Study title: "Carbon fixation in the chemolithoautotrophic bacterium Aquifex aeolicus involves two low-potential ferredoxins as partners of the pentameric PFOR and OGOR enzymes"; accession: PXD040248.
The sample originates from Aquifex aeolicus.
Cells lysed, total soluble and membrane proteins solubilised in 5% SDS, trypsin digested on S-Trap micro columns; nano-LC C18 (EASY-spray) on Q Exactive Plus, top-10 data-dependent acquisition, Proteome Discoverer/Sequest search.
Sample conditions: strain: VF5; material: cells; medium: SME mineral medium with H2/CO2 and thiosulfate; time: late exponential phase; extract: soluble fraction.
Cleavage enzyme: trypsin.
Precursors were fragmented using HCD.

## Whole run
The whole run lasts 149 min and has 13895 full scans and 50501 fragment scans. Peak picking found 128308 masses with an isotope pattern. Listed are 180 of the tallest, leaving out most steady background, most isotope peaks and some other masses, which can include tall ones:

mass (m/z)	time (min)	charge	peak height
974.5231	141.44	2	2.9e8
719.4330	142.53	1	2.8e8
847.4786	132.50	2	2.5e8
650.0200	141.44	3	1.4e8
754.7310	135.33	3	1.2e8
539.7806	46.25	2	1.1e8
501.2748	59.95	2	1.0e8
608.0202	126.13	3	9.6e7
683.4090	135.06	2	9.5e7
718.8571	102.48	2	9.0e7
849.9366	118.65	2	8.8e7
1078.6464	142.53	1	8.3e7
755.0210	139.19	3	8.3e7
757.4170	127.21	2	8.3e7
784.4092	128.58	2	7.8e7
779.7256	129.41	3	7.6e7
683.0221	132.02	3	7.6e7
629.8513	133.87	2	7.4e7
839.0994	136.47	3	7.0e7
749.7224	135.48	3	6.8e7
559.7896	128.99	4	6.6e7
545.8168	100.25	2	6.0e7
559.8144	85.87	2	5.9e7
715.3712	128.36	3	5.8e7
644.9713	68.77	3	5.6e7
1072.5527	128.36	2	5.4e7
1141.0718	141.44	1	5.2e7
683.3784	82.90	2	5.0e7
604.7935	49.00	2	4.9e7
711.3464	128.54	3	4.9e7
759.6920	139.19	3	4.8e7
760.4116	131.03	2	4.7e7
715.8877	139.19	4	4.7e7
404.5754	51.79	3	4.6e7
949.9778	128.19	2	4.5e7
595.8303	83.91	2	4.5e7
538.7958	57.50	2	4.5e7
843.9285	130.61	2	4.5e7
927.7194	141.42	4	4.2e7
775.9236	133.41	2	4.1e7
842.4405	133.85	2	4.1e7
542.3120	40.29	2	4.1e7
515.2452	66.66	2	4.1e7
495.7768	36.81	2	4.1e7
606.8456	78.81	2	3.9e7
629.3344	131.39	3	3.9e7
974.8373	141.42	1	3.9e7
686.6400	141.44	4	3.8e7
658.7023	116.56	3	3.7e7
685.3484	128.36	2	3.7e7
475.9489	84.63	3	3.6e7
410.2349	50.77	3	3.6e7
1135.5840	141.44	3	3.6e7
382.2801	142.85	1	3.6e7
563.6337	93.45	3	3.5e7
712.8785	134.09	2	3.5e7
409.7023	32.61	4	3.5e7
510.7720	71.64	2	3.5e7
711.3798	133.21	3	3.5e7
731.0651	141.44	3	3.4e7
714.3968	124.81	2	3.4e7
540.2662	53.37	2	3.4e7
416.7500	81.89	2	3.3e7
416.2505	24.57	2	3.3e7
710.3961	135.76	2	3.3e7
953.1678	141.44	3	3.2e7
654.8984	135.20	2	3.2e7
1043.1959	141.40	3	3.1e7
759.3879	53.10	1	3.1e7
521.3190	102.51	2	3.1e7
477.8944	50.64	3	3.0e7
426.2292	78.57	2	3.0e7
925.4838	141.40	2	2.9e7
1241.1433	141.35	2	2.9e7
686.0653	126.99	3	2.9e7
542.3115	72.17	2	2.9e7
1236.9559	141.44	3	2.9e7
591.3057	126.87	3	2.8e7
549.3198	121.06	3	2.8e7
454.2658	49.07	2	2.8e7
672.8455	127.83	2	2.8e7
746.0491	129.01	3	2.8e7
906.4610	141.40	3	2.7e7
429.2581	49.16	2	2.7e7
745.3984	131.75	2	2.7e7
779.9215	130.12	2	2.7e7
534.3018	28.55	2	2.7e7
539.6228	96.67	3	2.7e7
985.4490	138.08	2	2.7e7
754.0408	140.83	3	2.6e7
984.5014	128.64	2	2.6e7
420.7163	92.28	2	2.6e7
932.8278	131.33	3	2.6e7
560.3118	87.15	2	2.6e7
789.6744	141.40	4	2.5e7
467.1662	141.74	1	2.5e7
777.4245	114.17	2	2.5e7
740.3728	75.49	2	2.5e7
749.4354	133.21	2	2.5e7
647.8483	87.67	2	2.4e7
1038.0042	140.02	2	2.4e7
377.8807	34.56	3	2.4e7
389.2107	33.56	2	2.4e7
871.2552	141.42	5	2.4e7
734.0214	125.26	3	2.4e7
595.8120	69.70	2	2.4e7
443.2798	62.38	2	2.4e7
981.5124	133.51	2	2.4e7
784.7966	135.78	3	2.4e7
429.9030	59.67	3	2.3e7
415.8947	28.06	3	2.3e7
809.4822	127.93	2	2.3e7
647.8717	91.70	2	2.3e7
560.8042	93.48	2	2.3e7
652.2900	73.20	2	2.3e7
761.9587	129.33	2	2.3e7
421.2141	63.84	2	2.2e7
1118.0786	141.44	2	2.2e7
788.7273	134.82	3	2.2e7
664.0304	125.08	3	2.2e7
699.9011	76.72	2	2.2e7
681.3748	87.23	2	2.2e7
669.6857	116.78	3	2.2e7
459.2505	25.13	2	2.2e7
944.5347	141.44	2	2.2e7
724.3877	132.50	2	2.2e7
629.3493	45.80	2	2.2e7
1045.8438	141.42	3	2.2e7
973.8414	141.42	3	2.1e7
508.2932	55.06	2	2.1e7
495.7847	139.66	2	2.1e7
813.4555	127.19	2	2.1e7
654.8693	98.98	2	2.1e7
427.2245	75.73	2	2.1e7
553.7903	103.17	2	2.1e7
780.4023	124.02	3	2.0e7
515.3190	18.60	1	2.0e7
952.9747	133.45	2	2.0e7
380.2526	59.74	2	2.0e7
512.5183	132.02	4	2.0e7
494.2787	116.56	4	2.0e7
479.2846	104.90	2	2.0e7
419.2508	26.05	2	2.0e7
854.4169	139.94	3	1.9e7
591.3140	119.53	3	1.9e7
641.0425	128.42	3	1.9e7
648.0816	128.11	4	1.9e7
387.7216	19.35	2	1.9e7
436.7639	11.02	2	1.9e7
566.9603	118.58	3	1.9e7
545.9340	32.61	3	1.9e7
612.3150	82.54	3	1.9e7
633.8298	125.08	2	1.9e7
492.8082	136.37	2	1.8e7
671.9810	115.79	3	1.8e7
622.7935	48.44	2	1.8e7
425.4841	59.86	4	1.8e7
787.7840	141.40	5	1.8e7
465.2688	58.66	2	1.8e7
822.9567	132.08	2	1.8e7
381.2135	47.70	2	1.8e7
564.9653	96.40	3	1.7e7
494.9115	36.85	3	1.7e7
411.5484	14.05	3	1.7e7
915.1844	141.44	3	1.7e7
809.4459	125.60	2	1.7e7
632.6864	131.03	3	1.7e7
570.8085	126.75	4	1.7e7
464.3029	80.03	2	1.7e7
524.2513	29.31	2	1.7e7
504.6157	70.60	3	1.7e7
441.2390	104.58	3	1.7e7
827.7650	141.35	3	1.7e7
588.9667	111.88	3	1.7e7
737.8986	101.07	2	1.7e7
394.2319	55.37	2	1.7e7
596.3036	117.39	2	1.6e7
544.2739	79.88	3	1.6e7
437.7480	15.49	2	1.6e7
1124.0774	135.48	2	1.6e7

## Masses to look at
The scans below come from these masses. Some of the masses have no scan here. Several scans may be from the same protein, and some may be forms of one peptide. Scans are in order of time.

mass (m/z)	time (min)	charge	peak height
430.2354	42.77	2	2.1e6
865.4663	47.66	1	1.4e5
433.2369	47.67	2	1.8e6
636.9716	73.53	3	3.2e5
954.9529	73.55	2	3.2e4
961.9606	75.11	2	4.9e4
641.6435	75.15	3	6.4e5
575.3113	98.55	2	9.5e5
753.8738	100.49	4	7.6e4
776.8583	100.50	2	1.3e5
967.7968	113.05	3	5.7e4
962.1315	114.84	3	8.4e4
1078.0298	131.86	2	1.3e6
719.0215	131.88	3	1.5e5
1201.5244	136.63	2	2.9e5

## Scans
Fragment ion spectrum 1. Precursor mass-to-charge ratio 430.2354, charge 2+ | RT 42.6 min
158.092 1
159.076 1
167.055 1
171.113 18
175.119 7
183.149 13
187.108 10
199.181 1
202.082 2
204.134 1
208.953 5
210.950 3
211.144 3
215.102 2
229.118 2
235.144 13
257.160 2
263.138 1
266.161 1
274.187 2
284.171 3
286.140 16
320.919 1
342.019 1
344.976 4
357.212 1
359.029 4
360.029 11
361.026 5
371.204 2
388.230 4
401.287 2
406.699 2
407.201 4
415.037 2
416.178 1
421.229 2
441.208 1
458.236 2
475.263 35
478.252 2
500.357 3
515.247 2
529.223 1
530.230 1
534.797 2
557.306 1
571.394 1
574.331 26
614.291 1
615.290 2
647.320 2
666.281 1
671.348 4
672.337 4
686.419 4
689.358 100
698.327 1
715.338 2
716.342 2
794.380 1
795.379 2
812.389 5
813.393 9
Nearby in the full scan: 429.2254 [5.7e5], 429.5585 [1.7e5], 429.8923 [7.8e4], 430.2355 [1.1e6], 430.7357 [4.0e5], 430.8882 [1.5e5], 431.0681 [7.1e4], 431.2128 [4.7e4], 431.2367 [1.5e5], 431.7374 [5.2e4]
Likeliest peptide: GIDVSNVR
ID confidence: very high
From: HdrB1 (hdrB1, A0A193BL08)
Ion assignments:
689.358: y6
475.263: y4
574.331: y5
171.113: b2
286.140: b3
187.108: internal VS
175.119: y1
672.337: y6-17
671.348: y6-18
388.230: y3
458.236: y4-17
215.102: internal DV
257.160: y2-17
229.118: internal ID
274.187: y2
421.229: precursor-18^2+
371.204: y3-17
202.082: internal SN
416.178: internal DVSN
557.306: y5-17
158.092: y1-17

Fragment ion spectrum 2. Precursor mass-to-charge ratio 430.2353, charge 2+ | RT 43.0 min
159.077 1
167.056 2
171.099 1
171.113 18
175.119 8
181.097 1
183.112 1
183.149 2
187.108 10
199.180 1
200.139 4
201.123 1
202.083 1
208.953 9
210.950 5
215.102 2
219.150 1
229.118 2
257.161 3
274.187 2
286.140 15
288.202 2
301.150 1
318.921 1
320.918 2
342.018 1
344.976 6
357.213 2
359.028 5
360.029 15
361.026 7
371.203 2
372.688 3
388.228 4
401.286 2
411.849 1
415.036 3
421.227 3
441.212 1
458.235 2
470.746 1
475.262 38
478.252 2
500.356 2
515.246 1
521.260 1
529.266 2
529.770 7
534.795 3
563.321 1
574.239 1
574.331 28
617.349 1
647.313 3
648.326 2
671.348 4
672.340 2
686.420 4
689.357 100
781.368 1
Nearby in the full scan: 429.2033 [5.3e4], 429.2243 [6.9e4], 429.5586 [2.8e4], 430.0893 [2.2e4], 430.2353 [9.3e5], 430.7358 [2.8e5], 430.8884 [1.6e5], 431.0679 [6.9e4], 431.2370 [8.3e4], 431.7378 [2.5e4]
Same precursor as scan 1 and at about the same time. Recurring here: scan 1's b2, b3, y1, y2, y3, y4, y5 and y6.
Likeliest peptide: GIDVSNVR
ID confidence: very high
From: HdrB1 (hdrB1, A0A193BL08)
Ion assignments:
689.357: y6
475.262: y4
574.331: y5
171.113: b2
286.140: b3
187.108: internal VS
175.119: y1
671.348: y6-18
388.228: y3
421.227: precursor-18^2+
257.161: y2-17
215.102: internal DV
458.235: y4-17
371.203: y3-17
229.118: internal ID
274.187: y2
301.150: internal VSN
202.083: internal SN
201.123: internal ID-28

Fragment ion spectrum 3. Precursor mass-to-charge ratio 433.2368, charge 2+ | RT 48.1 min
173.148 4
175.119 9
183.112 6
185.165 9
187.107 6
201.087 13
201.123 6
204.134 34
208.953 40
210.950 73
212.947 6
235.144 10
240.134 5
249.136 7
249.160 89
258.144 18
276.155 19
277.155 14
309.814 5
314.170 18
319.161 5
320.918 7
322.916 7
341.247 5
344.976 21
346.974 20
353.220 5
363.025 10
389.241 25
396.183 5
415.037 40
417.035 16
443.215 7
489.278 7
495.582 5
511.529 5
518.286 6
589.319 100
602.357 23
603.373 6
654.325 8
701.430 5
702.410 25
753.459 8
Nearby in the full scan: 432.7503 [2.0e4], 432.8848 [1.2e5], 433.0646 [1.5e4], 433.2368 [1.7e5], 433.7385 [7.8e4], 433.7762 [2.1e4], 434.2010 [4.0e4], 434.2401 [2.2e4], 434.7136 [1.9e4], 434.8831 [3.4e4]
Likeliest peptide: YIAELEK
ID confidence: very high
From: HdrB1 (hdrB1, A0A193BL08)
Ion assignments:
589.319: y5
249.160: a2
702.410: y6
389.241: y3
276.155: y2
314.170: internal IAE
258.144: y2-18
277.155: b2
443.215: internal AELE
518.286: y4

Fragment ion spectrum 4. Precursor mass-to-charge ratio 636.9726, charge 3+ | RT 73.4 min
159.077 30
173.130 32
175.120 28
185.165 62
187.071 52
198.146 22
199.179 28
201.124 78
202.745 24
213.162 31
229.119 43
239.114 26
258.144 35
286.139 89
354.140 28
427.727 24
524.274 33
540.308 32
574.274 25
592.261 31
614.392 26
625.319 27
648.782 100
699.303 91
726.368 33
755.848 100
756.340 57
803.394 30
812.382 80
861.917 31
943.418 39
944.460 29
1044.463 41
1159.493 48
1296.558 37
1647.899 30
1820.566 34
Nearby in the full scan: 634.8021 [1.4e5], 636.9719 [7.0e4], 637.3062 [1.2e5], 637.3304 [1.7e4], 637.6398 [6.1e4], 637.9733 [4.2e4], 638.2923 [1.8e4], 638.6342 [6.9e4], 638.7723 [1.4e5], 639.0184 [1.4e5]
Likeliest peptide: ADVIITHDTGC[+57.0215]TTTFEK
ID confidence: very high
From: HdrB1 (hdrB1, A0A193BL08)
Ion assignments:
648.782: y11^2+
755.848: y13^2+
699.303: y12^2+
286.139: b3
812.382: y14^2+
187.071: b2
1159.493: y10
1044.463: y9
943.418: y8
1296.558: y11
258.144: a3
524.274: y4
726.368: y6
861.917: y15^2+
159.077: a2
354.140: internal THD
625.319: y5
239.114: internal TH

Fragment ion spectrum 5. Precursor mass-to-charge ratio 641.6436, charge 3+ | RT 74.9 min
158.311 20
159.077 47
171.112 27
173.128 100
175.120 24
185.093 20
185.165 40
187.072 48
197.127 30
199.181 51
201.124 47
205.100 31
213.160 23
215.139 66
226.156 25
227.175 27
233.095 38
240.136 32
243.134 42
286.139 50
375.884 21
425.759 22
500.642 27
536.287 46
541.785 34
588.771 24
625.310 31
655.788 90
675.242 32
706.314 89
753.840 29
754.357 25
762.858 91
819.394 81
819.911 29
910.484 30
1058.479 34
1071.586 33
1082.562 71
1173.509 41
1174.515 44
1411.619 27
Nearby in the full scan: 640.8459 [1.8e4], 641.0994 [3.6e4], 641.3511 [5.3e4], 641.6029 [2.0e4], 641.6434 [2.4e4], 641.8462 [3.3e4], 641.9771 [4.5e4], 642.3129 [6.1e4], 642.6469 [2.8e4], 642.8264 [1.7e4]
Compared with scan 4, the neutral mass is about 14.01 Da heavier. Recurring here: that scan's b2, b3 and y5. Shifted by that mass, divided by the ion's charge: that scan's y9 to 1058.479, y10 to 1173.509, y11^2+ to 655.788, y12^2+ to 706.314, y13^2+ to 762.858.
Likeliest peptide: ADVIITHDTGC[+71.0371]TTTFEK
ID confidence: moderate
From: HdrB1 (hdrB1, A0A193BL08), if the peptide is right
Ion assignments:
762.858: y13^2+
655.788: y11^2+
706.314: y12^2+
819.394: y14^2+
286.139: b3
187.072: b2
159.077: a2
1174.515: y10 isotope
1173.509: y10
1058.479: y9
625.310: y5
753.840: y13-18^2+
1411.619: y12

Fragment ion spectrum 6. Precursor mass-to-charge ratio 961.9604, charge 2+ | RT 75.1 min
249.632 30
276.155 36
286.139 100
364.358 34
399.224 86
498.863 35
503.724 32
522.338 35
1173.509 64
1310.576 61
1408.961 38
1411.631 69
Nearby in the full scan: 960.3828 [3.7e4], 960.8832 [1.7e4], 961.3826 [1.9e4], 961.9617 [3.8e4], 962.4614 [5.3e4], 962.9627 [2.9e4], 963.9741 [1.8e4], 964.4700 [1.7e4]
Likeliest peptide: no confident match

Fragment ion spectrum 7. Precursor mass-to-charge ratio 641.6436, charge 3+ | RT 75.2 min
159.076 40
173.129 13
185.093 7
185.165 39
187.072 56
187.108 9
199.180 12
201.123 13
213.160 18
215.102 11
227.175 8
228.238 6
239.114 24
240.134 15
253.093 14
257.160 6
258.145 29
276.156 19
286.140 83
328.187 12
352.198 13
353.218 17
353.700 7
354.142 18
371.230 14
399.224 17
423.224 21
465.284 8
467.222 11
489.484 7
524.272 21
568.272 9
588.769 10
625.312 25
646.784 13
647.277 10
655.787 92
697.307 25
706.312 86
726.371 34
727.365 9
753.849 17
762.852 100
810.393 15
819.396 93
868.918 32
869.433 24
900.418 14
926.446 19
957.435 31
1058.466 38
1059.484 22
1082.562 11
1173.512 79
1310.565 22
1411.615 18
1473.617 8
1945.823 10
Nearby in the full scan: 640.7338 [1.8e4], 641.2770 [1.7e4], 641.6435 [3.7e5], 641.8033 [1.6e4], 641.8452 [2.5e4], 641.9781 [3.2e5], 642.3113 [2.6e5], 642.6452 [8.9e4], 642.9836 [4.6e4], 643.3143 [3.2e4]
Relative to scan 4, the neutral mass is about 14.01 Da heavier. The peaks in common include that scan's b2, b3, y4, y5 and y6. Moved by the same mass, divided by the ion's charge: scan 4's y8 to 957.435, y10 to 1173.512, y11 to 1310.565, y11^2+ to 655.787, y12^2+ to 706.312.
Likeliest peptide: ADVIITHDTGC[+71.0371]TTTFEK
ID confidence: high
From: HdrB1 (hdrB1, A0A193BL08)
Ion assignments:
762.852: y13^2+
819.396: y14^2+
655.787: y11^2+
706.312: y12^2+
286.140: b3
1173.512: y10
187.072: b2
159.076: a2
185.165: internal VI-28
726.371: y6
957.435: y8
258.145: a3
697.307: y12-18^2+
625.312: y5
239.114: internal TH
1310.565: y11
524.272: y4
423.224: y3
926.446: y16^2+
276.156: y2
354.142: internal THD
1411.615: y12
213.160: internal VI
753.849: y13-18^2+
399.224: b4
810.393: y14-18^2+
900.418: y7
253.093: internal HD
371.230: a4
646.784: y11-18^2+
352.198: internal ITH
328.187: internal DVI
199.180: internal II-28
215.102: internal DV
467.222: internal ITHD
647.277: y11-17^2+
187.108: internal DV-28
465.284: internal IITH
227.175: internal II

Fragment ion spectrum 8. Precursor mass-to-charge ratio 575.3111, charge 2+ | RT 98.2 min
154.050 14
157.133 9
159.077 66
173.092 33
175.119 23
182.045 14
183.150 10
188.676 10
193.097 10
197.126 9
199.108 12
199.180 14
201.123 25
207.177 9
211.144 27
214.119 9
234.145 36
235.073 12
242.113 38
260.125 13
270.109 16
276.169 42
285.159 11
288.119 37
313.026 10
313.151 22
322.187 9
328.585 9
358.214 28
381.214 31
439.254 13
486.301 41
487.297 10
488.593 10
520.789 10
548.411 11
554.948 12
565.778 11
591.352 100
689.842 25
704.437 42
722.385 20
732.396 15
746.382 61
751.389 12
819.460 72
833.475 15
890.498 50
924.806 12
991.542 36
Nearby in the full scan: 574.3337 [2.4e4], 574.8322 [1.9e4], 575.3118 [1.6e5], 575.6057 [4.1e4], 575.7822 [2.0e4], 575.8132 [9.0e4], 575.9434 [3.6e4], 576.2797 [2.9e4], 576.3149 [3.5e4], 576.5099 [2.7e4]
Likeliest peptide: SATADLPLFKS
ID confidence: very high
From: HdrB1 (hdrB1, A0A193BL08)
Ion assignments:
591.352: y5
819.460: y7
159.077: b2
890.498: y8
276.169: internal FK
704.437: y6
242.113: b3-18
288.119: internal TAD
991.542: y9
234.145: y2
173.092: internal AT
381.214: y3
358.214: internal PLF
211.144: internal LP
313.151: b4-18
270.109: internal TAD-18
439.254: internal DLPL
260.125: b3
183.150: internal LP-28

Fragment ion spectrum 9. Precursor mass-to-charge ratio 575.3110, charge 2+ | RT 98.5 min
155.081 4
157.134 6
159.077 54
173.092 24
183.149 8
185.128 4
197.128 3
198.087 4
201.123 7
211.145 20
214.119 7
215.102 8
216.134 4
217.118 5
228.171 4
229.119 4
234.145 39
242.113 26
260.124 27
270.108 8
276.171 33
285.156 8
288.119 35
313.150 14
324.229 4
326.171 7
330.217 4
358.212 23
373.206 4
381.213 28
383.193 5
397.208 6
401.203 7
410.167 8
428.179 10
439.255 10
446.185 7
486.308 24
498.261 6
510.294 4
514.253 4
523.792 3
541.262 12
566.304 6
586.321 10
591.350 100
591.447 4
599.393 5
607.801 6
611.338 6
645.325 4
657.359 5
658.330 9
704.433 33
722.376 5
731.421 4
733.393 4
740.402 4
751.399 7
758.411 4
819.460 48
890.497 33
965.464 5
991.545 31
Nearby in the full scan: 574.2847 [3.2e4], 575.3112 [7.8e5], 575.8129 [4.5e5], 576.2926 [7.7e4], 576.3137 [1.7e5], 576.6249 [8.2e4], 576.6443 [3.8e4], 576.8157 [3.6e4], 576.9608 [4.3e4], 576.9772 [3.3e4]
Same precursor as scan 8 and at about the same time. Shared peaks include scan 8's b3, y2, y3, y5, y6, y7, y8 and y9.
Likeliest peptide: SATADLPLFKS
ID confidence: very high
From: HdrB1 (hdrB1, A0A193BL08)
Ion assignments:
591.350: y5
159.077: b2
819.460: y7
234.145: y2
288.119: internal TAD
890.497: y8
704.433: y6
276.171: internal FK
991.545: y9
381.213: y3
260.124: b3
242.113: b3-18
173.092: internal AT
486.308: internal PLFK
358.212: internal PLF
211.145: internal LP
313.150: b4-18
541.262: b6-18
439.255: internal DLPL
428.179: b5-18
183.149: internal LP-28
270.108: internal TAD-18
751.399: b8-18
446.185: b5
201.123: internal DL-28
326.171: internal DLP
401.203: internal TADL
566.304: precursor-18^2+
397.208: internal ADLP
217.118: y2-17
216.134: y2-18
155.081: internal AT-18
229.119: internal DL
324.229: internal LPL

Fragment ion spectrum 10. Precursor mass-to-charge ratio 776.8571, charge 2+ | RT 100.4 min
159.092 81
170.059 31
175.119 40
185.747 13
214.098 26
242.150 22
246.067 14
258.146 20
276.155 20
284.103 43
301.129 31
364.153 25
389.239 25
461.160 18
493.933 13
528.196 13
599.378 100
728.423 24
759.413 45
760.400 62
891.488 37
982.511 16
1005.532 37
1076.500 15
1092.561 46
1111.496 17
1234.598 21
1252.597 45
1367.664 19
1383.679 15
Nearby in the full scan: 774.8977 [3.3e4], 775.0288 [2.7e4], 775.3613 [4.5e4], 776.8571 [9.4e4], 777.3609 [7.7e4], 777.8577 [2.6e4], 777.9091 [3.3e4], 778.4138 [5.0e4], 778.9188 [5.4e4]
Likeliest peptide: WNC[+57.0215]SNYEPLLEK
ID confidence: very high
From: HdrB1 (hdrB1, A0A193BL08)
Ion assignments:
599.378: y5
159.092: imm W
1092.561: y9
1252.597: y10
284.103: b2-17
891.488: y7
1005.532: y8
301.129: b2
389.239: y3
728.423: y6
1234.598: y10-18
258.146: y2-18
276.155: y2
461.160: b3

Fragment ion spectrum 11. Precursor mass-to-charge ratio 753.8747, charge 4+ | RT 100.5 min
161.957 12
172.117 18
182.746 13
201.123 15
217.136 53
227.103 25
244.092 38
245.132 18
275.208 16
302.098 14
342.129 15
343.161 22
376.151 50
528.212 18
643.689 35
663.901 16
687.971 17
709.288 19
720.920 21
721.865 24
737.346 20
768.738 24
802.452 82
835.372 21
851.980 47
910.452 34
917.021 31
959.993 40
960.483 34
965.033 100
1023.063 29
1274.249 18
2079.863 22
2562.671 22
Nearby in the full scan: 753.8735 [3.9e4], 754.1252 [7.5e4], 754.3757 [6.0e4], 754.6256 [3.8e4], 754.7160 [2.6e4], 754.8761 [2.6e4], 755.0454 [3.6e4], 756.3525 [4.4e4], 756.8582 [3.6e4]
Likeliest peptide: MIADDYPYDPEVYNGQRPAASTAVIKK
ID confidence: high
From: HdrB1 (hdrB1, A0A193BL08)
Ion assignments:
965.033: y18^2+
802.452: y15^2+
217.136: a2
376.151: internal DYP
851.980: y16^2+
643.689: y18^3+
227.103: internal PE
768.738: y21^3+
720.920: y14^2+
709.288: b6
245.132: b2
528.212: b5-18
663.901: y13^2+
275.208: y2
342.129: internal DPE
302.098: internal ADD

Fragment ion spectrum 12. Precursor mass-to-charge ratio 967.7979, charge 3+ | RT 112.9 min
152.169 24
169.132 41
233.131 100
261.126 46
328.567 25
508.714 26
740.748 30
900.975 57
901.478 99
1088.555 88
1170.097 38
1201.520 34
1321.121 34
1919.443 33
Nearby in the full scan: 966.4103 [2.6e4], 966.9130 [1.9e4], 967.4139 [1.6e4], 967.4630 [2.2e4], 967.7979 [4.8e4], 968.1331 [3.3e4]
Likeliest peptide: M[+15.9949]IADDYPYDPEVYNGQRPAASTAVIK via the M+1 peak
ID confidence: low
From: HdrB1 (hdrB1, A0A193BL08), if the peptide is right
Ion assignments:
233.131: a2
901.478: y17^2+ isotope
1088.555: y20^2+
900.975: y17^2+
261.126: b2
1170.097: y21^2+
1321.121: b24^2+

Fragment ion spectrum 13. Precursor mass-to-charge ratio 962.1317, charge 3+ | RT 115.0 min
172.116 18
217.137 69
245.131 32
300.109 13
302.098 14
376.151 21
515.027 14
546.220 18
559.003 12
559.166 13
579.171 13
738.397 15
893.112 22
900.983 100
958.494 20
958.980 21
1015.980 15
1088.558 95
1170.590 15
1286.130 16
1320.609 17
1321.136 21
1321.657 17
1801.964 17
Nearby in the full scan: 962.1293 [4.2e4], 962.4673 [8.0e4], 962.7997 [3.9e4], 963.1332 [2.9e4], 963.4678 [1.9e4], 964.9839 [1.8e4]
Compared with scan 11, the neutral mass is about 128.10 Da lighter. The peaks in common include that scan's b2. Moved by the same mass, divided by the ion's charge: that scan's y15^2+ to 738.397 (y14^2+ here), y18^2+ to 900.983 (y17^2+ here).
Likeliest peptide: MIADDYPYDPEVYNGQRPAASTAVIK
ID confidence: low
From: HdrB1 (hdrB1, A0A193BL08), if the peptide is right
Ion assignments:
900.983: y17^2+
1088.558: y20^2+
217.137: a2
245.131: b2
376.151: internal DYP
958.494: y18^2+
546.220: b5
1320.609: y24^2+
738.397: y14^2+
302.098: internal ADD

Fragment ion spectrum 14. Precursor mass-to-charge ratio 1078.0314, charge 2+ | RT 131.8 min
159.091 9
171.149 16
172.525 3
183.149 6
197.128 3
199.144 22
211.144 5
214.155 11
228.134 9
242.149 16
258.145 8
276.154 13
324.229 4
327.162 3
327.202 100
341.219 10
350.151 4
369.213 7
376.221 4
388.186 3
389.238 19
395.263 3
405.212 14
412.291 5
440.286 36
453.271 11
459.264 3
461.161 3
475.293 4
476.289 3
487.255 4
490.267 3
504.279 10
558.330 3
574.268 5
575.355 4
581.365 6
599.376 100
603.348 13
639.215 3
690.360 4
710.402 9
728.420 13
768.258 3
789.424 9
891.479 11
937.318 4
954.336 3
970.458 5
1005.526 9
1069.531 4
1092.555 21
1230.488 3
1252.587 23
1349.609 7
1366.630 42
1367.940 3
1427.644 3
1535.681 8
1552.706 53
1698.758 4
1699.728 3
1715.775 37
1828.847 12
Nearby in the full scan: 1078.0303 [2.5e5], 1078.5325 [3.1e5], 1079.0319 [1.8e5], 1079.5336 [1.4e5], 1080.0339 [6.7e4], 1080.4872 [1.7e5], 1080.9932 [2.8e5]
Compared with scan 10, the neutral mass is about 602.35 Da heavier. Recurring here: scan 10's y2, y3, y5, y6, y7, y8, y9 and y10.
Likeliest peptide: VVQLYWNC[+57.0215]SNYEPLLEK
ID confidence: very high
From: HdrB1 (hdrB1, A0A193BL08)
Ion assignments:
327.202: b3
599.376: y5
1552.706: y12
1366.630: y11
1715.775: y13
440.286: b4
1252.587: y10
199.144: b2
1092.555: y9
389.238: y3
171.149: a2
242.149: internal QL
405.212: internal QLY
728.420: y6
603.348: b5
276.154: y2
1828.847: y14
453.271: internal EPLL
891.479: y7
214.155: internal QL-28
504.279: internal VQLY
341.219: internal VQL
159.091: imm W
710.402: y6-18
1005.526: y8
789.424: b6
228.134: internal VQ
258.145: y2-18
1535.681: y12-17
1349.609: y11-17
581.365: y5-18
183.149: internal PL-28
211.144: internal PL
412.291: a4
970.458: y15-17^2+
1698.758: y13-17
575.355: a5
324.229: internal PLL
350.151: internal YW
461.161: internal WNC[+57.0215]
1427.644: b11

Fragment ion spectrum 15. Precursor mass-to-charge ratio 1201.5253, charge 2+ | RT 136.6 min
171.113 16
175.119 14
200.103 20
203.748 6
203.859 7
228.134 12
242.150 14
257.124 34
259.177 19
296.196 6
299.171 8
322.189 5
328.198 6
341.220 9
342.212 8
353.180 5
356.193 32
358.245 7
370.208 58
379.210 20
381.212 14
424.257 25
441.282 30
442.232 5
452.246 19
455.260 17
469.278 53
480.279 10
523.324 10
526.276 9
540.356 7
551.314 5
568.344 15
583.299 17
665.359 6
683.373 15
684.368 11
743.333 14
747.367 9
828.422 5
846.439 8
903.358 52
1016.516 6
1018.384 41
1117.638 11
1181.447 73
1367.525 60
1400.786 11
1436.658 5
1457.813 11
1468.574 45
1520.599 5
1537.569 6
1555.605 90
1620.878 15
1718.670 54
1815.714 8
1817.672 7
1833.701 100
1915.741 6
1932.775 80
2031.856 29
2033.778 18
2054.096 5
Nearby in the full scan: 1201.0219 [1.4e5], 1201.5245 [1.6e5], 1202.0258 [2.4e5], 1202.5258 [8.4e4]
Likeliest peptide: LGAQVVDYSTWYDC[+57.0215]C[+57.0215]GFGFR via the M+1 peak
ID confidence: very high
From: HdrB1 (hdrB1, A0A193BL08)
Ion assignments:
1833.701: y14
1555.605: y12
1932.775: y15
1181.447: y9
1367.525: y10
370.208: b4
1718.670: y13
469.278: b5
903.358: y7
1468.574: y11
1018.384: y8
257.124: internal GAQ
356.193: internal GAQV
441.282: a5
379.210: y3
200.103: internal AQ
452.246: b5-17
583.299: y5
171.113: b2
568.344: b6
683.373: b7
175.119: y1
242.150: b3
743.333: y6
228.134: internal QV
526.276: y4
846.439: b8
342.212: a4
299.171: internal AQV
1915.741: y15-17
665.359: b7-18
828.422: b8-18
353.180: b4-17
442.232: internal QVVD
551.314: b6-17
322.189: y2

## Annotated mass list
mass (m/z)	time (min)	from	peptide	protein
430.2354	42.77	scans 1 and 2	GIDVSNVR	hdrB1
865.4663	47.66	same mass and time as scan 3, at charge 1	YIAELEK	hdrB1
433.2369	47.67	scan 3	YIAELEK	hdrB1
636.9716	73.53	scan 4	ADVIITHDTGC[+57.0215]TTTFEK	hdrB1
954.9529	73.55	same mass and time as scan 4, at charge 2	ADVIITHDTGC[+57.0215]TTTFEK	hdrB1
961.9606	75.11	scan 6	unassigned	-
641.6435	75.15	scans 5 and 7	ADVIITHDTGC[+71.0371]TTTFEK	hdrB1
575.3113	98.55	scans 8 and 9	SATADLPLFKS	hdrB1
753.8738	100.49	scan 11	MIADDYPYDPEVYNGQRPAASTAVIKK	hdrB1
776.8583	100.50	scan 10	WNC[+57.0215]SNYEPLLEK	hdrB1
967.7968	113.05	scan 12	M[+15.9949]IADDYPYDPEVYNGQRPAASTAVIK via the M+1 peak (uncertain)	hdrB1, if the peptide is right
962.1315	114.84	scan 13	MIADDYPYDPEVYNGQRPAASTAVIK (uncertain)	hdrB1, if the peptide is right
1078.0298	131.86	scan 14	VVQLYWNC[+57.0215]SNYEPLLEK	hdrB1
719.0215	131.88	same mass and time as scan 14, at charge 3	VVQLYWNC[+57.0215]SNYEPLLEK	hdrB1
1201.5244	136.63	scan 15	LGAQVVDYSTWYDC[+57.0215]C[+57.0215]GFGFR via the M+1 peak	hdrB1

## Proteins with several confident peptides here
- Scans 1, 2, 3, 4, 7, 8, 9, 10, 11, 14 and 15: 8 peptides of HdrB1 (hdrB1, A0A193BL08). These scans cover residues 221-228, 240-286, 313-329, 363-379, 398-404 and 436-446 of its 446 residues. Scans 5, 12 and 13 may belong here too.